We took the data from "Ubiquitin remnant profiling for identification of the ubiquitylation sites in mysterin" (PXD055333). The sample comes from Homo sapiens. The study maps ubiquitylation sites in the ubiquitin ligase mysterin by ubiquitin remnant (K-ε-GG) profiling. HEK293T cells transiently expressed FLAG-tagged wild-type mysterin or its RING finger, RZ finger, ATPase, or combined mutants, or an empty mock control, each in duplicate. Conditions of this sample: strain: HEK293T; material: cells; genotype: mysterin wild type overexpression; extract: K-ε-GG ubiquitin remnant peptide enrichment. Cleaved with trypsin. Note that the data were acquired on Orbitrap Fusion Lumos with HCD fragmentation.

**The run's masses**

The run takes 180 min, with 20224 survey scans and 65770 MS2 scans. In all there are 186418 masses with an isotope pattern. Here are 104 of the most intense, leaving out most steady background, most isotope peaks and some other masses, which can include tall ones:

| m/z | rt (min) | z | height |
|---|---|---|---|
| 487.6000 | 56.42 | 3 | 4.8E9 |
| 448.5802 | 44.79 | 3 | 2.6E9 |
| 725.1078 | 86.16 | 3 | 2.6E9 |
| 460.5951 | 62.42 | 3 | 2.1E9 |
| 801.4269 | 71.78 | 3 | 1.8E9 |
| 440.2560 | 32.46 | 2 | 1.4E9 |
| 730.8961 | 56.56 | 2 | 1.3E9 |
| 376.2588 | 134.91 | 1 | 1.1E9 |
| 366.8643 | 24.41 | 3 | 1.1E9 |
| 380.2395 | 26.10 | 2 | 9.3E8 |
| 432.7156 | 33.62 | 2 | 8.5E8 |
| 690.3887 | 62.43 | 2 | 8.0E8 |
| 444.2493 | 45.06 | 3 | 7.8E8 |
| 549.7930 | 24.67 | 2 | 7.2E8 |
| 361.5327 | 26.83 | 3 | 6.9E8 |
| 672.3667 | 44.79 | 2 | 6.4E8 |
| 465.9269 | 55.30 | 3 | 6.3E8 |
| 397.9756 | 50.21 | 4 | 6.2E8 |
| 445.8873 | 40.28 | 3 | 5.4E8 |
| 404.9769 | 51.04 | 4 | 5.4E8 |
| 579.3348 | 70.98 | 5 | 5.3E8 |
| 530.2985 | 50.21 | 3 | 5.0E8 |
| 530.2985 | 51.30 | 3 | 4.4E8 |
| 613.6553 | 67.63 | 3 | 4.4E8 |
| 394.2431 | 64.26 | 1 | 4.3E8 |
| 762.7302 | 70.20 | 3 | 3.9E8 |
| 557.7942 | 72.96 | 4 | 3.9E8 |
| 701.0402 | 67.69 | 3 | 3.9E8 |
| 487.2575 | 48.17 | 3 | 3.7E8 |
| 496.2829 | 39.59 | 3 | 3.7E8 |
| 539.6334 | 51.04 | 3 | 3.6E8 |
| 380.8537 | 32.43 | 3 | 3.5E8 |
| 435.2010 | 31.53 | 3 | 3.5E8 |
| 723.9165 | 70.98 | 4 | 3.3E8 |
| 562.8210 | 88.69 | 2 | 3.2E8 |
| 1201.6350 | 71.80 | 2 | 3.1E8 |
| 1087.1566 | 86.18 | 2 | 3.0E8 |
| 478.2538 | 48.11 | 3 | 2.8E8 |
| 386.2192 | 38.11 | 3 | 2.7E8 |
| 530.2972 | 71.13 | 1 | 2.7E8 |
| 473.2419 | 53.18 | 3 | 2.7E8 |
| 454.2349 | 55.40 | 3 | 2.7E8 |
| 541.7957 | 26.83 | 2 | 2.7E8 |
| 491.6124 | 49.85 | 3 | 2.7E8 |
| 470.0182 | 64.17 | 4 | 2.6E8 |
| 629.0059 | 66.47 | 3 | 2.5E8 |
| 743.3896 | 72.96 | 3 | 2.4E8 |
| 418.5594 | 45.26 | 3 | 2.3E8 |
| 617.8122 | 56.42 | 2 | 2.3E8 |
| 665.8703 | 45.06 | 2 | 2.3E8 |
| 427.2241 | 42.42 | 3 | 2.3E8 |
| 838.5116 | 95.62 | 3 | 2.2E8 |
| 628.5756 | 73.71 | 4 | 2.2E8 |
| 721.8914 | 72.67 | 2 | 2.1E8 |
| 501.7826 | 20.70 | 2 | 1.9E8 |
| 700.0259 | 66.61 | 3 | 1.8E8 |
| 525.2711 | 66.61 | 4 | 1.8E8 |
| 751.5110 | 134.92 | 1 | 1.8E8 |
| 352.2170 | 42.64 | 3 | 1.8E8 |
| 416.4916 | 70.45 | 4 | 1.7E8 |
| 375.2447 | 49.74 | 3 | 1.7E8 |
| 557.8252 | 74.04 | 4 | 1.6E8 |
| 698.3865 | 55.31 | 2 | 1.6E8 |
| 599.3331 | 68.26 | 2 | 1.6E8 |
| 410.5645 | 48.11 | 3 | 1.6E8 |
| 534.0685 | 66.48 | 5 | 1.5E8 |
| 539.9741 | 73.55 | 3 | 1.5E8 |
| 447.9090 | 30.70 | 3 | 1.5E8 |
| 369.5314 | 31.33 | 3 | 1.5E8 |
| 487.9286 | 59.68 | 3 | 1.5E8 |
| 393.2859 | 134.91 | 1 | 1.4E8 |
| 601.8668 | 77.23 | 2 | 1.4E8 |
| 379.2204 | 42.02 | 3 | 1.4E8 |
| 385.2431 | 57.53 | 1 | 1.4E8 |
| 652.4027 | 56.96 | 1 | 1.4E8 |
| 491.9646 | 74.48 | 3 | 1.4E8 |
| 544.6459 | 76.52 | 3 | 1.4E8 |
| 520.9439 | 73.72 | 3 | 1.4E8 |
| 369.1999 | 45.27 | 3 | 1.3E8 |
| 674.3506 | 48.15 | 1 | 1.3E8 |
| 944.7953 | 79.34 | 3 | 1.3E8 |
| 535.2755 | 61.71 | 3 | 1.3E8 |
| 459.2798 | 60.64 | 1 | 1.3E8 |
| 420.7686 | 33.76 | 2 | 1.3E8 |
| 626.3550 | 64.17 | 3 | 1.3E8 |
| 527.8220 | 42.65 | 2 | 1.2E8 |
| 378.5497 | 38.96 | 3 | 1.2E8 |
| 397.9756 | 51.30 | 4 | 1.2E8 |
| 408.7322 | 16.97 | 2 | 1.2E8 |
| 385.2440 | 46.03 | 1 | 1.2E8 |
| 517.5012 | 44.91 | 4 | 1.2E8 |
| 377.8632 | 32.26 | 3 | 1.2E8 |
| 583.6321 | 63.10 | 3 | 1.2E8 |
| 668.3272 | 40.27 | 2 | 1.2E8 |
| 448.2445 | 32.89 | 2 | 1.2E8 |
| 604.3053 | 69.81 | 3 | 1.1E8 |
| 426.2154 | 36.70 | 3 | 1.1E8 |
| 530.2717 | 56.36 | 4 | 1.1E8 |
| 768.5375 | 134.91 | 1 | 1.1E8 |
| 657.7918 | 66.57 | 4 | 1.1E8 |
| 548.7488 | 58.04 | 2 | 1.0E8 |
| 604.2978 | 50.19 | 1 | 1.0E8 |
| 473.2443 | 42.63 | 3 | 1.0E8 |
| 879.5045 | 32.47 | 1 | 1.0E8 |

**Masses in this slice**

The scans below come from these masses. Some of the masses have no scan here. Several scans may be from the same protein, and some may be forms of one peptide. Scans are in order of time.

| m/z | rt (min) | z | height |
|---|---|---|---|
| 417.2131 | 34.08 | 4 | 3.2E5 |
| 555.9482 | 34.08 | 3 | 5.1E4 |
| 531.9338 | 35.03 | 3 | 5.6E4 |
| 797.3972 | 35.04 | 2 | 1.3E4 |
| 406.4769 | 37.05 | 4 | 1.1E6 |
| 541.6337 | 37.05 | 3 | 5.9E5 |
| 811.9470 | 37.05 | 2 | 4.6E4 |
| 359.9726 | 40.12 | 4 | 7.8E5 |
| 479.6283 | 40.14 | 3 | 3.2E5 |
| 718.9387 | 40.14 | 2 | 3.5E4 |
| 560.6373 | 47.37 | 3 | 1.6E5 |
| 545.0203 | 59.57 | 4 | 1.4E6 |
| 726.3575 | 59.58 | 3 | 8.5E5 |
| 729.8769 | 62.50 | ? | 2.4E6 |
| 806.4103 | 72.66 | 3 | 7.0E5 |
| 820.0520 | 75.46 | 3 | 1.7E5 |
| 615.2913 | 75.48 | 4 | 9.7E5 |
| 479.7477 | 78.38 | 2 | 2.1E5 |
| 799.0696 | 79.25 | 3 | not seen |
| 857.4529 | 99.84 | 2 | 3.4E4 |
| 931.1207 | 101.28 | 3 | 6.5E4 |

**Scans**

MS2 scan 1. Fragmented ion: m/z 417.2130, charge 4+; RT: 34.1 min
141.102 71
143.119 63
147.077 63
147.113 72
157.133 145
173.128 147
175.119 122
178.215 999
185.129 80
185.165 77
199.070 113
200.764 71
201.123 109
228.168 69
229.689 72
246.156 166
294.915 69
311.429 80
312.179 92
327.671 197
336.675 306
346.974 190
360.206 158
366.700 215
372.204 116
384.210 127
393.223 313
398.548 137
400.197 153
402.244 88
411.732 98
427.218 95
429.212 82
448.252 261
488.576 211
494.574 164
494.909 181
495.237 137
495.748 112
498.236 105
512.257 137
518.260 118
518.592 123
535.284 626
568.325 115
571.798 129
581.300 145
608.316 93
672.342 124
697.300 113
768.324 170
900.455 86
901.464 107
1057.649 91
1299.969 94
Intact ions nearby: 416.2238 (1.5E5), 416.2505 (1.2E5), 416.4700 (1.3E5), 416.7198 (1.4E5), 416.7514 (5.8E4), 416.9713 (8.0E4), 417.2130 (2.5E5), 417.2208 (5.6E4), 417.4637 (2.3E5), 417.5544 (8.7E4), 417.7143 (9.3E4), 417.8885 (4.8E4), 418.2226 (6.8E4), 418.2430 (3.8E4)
Putative peptide: LASDHK[+114.0429]DIHSSVSR
Posterior probability: 0.99
Fragment assignments: 157.133 = a2 | 175.119 = y1 | 185.129 = b2 | 327.671 = y6-H2O++ | 336.675 = y6++ | 384.210 = y7-H2O++ | 393.223 = y7++ | 427.218 = y10+++ | 448.252 = y4 | 494.574 = y12+++ | 494.909 = y12+++ M+1 | 518.260 = y13+++ | 518.592 = y13+++ M+1 | 535.284 = y5 | 571.798 = y9++ | 608.316 = internal-HK[+114.0429]DI | 672.342 = y6 | 900.455 = y8

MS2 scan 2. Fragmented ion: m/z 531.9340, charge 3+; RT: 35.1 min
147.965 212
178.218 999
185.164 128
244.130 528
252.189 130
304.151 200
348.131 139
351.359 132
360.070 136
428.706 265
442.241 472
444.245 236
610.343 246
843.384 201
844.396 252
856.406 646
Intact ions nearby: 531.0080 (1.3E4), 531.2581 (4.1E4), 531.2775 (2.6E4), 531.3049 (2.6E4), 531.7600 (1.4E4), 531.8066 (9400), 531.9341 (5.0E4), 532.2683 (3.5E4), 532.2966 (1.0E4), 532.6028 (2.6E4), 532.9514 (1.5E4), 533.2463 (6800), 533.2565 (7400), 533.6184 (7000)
Putative peptide: K[+114.0429]AQPAQPADEPAEK
Posterior probability: 0.90
Fragment assignments: 428.706 = y8++ | 442.241 = b3 | 444.245 = y4 | 856.406 = y8

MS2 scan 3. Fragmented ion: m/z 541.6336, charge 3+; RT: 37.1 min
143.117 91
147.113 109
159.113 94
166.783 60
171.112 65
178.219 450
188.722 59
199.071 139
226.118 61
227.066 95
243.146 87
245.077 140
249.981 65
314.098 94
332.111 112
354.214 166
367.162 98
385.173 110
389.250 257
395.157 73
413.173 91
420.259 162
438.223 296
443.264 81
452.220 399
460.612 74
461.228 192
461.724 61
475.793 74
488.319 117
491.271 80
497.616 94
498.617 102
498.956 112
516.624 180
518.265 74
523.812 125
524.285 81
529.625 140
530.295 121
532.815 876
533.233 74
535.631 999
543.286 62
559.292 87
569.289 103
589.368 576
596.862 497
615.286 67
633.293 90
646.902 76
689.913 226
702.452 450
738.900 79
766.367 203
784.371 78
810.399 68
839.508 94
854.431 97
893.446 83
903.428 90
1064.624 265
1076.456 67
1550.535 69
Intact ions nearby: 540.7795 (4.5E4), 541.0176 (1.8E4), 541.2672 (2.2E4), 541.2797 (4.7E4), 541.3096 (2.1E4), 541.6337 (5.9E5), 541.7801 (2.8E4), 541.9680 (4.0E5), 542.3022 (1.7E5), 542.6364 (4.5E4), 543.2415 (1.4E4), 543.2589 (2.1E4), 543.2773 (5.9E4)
Putative peptide: EDSVKPGAHLTVK[+114.0429]K
Posterior probability: 0.85
Could also be: EDSVKPGAHLTVKK[+114.0429] - 0.15
Localization is not certain.
Fragment assignments (top candidate): 147.113 = y1 | 226.118 = internal-PGA | 227.066 = b2-H2O | 245.077 = b2 | 314.098 = b3-H2O | 332.111 = b3 | 354.214 = internal-KPGA | 389.250 = y2 | 420.259 = y6++ | 443.264 = internal-TVK[+114.0429] | 452.220 = b9-H2O++ | 461.228 = b9++ | 488.319 = y3 | 498.617 = y13+++ | 498.956 = y13+++ M+1 | 523.812 = y9-H2O++ | 532.815 = y9++ | 535.631 = p-H2O+++ | 559.292 = b11-H2O++ | 589.368 = y4 | 596.862 = y10++ | 689.913 = y12++ | 702.452 = y5 | 738.900 = b13++ | 766.367 = b8-H2O | 839.508 = y6 | 903.428 = b9-H2O | 1064.624 = y9

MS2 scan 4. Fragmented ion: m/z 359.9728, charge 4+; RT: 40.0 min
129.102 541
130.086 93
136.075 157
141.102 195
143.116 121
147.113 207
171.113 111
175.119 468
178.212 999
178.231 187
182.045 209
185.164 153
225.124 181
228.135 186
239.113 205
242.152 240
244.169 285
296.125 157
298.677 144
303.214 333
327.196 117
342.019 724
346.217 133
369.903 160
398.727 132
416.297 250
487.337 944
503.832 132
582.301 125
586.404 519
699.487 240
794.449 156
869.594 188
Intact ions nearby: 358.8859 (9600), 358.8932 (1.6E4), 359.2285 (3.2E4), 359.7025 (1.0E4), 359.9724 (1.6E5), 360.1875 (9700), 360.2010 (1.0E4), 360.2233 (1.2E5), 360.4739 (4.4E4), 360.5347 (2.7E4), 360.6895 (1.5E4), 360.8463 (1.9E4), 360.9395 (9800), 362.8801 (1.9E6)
Putative peptide: SK[+114.0429]THAVLVALKR
Posterior probability: 0.99
Fragment assignments: 175.119 = y1 | 244.169 = y4++ | 303.214 = y2 | 369.903 = y10+++ | 416.297 = y3 | 487.337 = y4 | 503.832 = y9++ | 586.404 = y5 | 699.487 = y6 | 869.594 = y8

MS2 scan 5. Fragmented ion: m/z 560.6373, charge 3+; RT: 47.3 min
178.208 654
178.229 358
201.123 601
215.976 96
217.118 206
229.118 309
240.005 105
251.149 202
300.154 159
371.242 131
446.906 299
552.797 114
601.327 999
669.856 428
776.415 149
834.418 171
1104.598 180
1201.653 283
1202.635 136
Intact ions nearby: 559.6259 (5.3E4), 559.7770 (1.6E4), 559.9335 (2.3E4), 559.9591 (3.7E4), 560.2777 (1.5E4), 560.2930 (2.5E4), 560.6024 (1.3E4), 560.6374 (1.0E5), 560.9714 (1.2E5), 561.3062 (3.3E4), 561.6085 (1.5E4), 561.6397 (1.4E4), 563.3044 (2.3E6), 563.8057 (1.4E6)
Putative peptide: DLLHPSLEEEKK[+114.0429]K
Posterior probability: 0.60
Could also be: DLLHPSLEEEK[+114.0429]KK - 0.25; DLLHPSLEEEKKK[+114.0429] - 0.05
Localization is not certain.
Fragment assignments (top candidate): 201.123 = a2 | 229.118 = b2 | 251.149 = internal-LH | 371.242 = y2-H2O | 446.906 = y10+++ | 552.797 = y8++ | 601.327 = y9++ | 669.856 = y10++ | 776.415 = b7 | 1104.598 = y8 | 1201.653 = y9

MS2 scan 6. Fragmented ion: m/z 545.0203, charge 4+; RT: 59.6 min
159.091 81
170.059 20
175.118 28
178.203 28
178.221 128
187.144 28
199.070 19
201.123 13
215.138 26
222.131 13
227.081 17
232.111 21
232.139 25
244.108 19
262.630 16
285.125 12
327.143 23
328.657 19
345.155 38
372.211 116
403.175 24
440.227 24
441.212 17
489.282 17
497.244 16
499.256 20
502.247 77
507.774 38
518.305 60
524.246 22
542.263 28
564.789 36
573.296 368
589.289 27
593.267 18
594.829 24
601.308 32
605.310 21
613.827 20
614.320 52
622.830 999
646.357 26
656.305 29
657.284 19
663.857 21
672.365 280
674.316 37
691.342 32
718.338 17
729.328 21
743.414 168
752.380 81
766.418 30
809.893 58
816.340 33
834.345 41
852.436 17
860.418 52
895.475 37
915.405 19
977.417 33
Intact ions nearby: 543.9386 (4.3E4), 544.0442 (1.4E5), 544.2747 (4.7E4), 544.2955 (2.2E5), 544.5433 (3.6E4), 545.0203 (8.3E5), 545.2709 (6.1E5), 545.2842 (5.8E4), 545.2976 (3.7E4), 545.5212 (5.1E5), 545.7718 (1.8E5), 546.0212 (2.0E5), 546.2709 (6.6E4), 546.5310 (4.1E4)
Putative peptide: WGTLTDC[+57.0215]VVMRDPQTK[+114.0429]R
Posterior probability: 0.99
Fragment assignments: 159.091 = imm. W | 175.118 = y1 | 187.144 = internal-TL-CO | 215.138 = internal-TL | 244.108 = b2 | 327.143 = b3-H2O | 345.155 = b3 | 372.211 = y5++ | 403.175 = internal-MRD | 440.227 = b4-H2O | 497.244 = internal-RDPQ | 502.247 = internal-VMRD | 507.774 = y7++ | 518.305 = y3 | 573.296 = y8++ | 613.827 = y9-H2O++ | 614.320 = y9-NH3++ | 622.830 = y9++ | 646.357 = y4 | 656.305 = b6-H2O | 663.857 = y10-NH3++ | 672.365 = y10++ | 674.316 = b6 | 743.414 = y5 | 752.380 = y11++ | 809.893 = y12++ | 816.340 = b7-H2O | 834.345 = b7 | 860.418 = y13++ | 915.405 = b8-H2O

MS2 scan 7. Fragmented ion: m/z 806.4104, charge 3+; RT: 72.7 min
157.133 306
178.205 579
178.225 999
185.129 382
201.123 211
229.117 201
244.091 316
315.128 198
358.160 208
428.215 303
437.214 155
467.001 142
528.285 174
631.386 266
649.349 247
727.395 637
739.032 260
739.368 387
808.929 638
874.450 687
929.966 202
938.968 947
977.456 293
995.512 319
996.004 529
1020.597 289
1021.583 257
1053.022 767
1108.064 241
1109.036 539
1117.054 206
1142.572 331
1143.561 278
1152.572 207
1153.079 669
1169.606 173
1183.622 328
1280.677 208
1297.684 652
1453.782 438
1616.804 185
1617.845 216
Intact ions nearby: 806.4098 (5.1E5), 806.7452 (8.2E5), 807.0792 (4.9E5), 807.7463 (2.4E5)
Putative peptide: IAQDLEMYGVNYFEIKNKK[+114.0429]
Posterior probability: 0.65
Could also be: IAQDLEMYGVNYFEIKNK[+114.0429]K - 0.20; IAQDLEMYGVNYFEIK[+114.0429]NKK - 0.15
Localization is not certain.
Fragment assignments (top candidate): 157.133 = a2 | 185.129 = b2 | 201.123 = internal-DL-CO | 229.117 = internal-DL | 244.091 = internal-QD | 315.128 = internal-AQD | 358.160 = internal-DLE | 428.215 = b4 | 631.386 = y4 | 649.349 = y9++ | 727.395 = y11++ | 808.929 = y12++ | 874.450 = y13++ | 929.966 = y14-H2O++ | 938.968 = y14++ | 995.512 = y15++ | 1053.022 = y16++ | 1117.054 = y17++ | 1143.561 = y18-H2O++ | 1152.572 = y18++ | 1280.677 = y9-NH3 | 1297.684 = y9 | 1453.782 = y11

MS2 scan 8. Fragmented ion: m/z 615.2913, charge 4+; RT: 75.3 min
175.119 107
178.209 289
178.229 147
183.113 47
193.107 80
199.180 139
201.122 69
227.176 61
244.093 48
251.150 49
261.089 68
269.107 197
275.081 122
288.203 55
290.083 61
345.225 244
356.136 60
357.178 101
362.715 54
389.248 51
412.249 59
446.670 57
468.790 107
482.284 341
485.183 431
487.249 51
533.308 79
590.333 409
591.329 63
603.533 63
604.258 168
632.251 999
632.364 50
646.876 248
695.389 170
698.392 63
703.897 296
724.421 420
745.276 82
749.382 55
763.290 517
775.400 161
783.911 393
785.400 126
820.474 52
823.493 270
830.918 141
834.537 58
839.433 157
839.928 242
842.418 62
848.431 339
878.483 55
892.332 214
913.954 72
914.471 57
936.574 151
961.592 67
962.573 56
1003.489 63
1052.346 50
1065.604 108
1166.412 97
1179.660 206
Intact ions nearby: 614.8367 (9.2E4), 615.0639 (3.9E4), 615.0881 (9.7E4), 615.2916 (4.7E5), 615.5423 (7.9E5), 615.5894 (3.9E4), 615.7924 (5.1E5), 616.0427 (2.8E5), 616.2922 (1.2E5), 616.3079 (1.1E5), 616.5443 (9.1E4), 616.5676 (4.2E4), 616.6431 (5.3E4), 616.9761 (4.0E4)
Putative peptide: HMSEFMEC[+57.0215]NLNELVK[+114.0429]HGLR
Posterior probability: 0.99
Fragment assignments: 175.119 = y1 | 244.093 = internal-NE | 261.089 = internal-ME | 269.107 = b2 | 275.081 = internal-C[+57.0215]N | 288.203 = y2 | 290.083 = internal-EC[+57.0215] | 345.225 = y3 | 356.136 = b3 | 357.178 = internal-LNE | 362.715 = y5++ | 412.249 = y6++ | 446.670 = b7++ | 468.790 = y7++ | 482.284 = y4 | 485.183 = b4 | 533.308 = y8++ | 590.333 = y9++ | 604.258 = a5 | 632.251 = b5 | 646.876 = y10++ | 695.389 = y11-NH3++ | 703.897 = y11++ | 724.421 = y5 | 745.276 = b6-H2O | 763.290 = b6 | 775.400 = y12-NH3++ | 783.911 = y12++ | 823.493 = y6 | 839.433 = y13-H2O++ | 839.928 = y13-NH3++ | 848.431 = y13++ | 892.332 = b7 | 913.954 = y14++ | 936.574 = y7 | 1166.412 = b9 | 1179.660 = y9

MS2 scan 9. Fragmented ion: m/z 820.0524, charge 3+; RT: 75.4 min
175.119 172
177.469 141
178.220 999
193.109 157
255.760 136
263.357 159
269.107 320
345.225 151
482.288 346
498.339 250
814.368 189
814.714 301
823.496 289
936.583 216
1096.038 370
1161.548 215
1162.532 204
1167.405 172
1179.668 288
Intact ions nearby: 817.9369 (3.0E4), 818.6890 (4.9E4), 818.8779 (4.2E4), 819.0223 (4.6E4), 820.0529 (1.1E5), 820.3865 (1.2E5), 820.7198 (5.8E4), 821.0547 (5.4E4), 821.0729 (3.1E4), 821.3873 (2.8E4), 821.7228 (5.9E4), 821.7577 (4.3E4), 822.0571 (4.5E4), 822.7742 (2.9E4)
Same neutral mass as scan 8, at another charge and at about the same time. Recurring here: scan 8's b2, y1, y3, y4, y6, y7 and y9.
Putative peptide: HMSEFMEC[+57.0215]NLNELVK[+114.0429]HGLR
Posterior probability: 0.90
Fragment assignments: 175.119 = y1 | 269.107 = b2 | 345.225 = y3 | 482.288 = y4 | 823.496 = y6 | 936.583 = y7 | 1179.668 = y9

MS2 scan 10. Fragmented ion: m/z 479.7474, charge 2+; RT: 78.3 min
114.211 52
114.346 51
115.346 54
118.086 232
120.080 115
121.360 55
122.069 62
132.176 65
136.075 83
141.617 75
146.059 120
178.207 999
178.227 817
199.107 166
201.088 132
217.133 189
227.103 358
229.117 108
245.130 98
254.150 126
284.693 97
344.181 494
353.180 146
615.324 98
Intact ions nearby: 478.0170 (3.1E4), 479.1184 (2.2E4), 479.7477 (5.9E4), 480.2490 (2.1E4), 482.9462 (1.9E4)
Putative peptide: unknown

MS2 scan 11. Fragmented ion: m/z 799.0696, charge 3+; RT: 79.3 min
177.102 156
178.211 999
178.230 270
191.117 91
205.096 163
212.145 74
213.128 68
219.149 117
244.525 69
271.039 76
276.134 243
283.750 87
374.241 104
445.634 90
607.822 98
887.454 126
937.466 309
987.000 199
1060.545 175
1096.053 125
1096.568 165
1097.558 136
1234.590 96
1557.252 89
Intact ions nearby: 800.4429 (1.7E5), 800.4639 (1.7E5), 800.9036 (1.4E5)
Putative peptide: GFAFVTFDDHDTVDK[+114.0429]IVVQK
Posterior probability: 0.85
Could also be: something else - 0.15
Fragment assignments: 177.102 = a2 | 205.096 = b2 | 276.134 = b3 | 374.241 = y3 | 937.466 = y15++ | 987.000 = y16++ | 1060.545 = y17++ | 1096.053 = y18++

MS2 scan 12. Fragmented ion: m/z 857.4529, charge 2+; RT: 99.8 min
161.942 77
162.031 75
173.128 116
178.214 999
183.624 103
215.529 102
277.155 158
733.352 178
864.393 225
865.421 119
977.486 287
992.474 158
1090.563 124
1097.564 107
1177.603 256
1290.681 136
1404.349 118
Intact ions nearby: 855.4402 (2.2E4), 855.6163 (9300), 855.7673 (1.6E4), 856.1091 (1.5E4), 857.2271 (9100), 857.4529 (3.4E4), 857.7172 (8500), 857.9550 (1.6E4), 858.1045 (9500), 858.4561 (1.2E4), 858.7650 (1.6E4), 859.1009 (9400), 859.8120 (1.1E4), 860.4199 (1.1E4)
Putative peptide: LYFISLLMGGTTNQR
Posterior probability: 0.99
Fragment assignments: 277.155 = b2 | 733.352 = y7 | 864.393 = y8 | 977.486 = y9 | 1090.563 = y10 | 1177.603 = y11 | 1290.681 = y12

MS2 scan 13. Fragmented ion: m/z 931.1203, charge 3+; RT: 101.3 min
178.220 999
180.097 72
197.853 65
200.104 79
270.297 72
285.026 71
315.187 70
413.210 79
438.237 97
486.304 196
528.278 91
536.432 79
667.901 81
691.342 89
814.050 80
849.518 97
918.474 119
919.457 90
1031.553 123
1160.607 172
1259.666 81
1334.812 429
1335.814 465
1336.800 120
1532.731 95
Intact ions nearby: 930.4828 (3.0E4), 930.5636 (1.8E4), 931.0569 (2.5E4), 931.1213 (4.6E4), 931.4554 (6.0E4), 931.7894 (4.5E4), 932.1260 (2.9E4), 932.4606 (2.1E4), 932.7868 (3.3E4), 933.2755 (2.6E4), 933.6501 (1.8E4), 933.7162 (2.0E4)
Putative peptide: MSK[+114.0429]TVDLQDAEEAVELVQYAYFK
Posterior probability: 0.90
Fragment assignments: 528.278 = y4 | 691.342 = y5 | 918.474 = y7 | 1031.553 = y8 | 1160.607 = y9 | 1259.666 = y10

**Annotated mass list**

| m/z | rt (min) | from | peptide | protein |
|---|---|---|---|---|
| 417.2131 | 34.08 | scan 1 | LASDHK[+114.0429]DIHSSVSR | RMND5A (or a close relative) |
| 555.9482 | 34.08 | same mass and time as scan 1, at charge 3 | LASDHK[+114.0429]DIHSSVSR | RMND5A (or a close relative) |
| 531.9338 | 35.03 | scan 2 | K[+114.0429]AQPAQPADEPAEK | PSMA1 |
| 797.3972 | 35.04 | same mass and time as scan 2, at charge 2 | K[+114.0429]AQPAQPADEPAEK | PSMA1 |
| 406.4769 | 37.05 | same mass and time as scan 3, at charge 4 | EDSVKPGAHLTVK[+114.0429]K (site uncertain) | HNRNPA3 |
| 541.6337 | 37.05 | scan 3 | EDSVKPGAHLTVK[+114.0429]K (site uncertain) | HNRNPA3 |
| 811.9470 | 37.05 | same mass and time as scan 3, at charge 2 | EDSVKPGAHLTVK[+114.0429]K (site uncertain) | HNRNPA3 |
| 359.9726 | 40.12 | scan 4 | SK[+114.0429]THAVLVALKR | PSMA1 |
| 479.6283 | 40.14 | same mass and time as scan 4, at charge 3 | SK[+114.0429]THAVLVALKR | PSMA1 |
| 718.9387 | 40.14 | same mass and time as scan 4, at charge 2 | SK[+114.0429]THAVLVALKR | PSMA1 |
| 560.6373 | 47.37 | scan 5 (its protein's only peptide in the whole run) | DLLHPSLEEEKK[+114.0429]K (site uncertain) | RPS27L (rests on one peptide) |
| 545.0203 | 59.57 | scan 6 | WGTLTDC[+57.0215]VVMRDPQTK[+114.0429]R | HNRNPA3 |
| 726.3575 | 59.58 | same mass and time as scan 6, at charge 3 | WGTLTDC[+57.0215]VVMRDPQTK[+114.0429]R | HNRNPA3 |
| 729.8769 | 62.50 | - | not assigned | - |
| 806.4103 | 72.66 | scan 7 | IAQDLEMYGVNYFEIKNKK[+114.0429] (site uncertain) | RDX |
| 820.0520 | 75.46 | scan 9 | HMSEFMEC[+57.0215]NLNELVK[+114.0429]HGLR | PSMA1 |
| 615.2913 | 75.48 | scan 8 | HMSEFMEC[+57.0215]NLNELVK[+114.0429]HGLR | PSMA1 |
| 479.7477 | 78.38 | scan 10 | not assigned | - |
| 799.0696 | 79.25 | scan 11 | GFAFVTFDDHDTVDK[+114.0429]IVVQK | HNRNPA3 |
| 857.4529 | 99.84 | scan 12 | LYFISLLMGGTTNQR | RMND5A |
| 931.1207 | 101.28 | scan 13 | MSK[+114.0429]TVDLQDAEEAVELVQYAYFK | MCM3 |

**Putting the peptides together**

- Scans 1 and 12: 2 peptides of E3 ubiquitin-protein transferase RMND5A (RMND5A, Q9H871). These scans cover residues 75-88 and 197-211 of its 391 residues. 1 of the peptides could also come from a close relative.
- Scans 2, 4, 8 and 9: 3 peptides of Proteasome subunit alpha type-1 (PSMA1, P25786). These scans cover residues 40-51, 175-193 and 243-256 of its 263 residues.
- Scans 3, 6 and 11: 3 peptides of Heterogeneous nuclear ribonucleoprotein A3 (HNRNPA3, P51991). These scans cover residues 58-74, 114-127 and 168-187 of its 378 residues.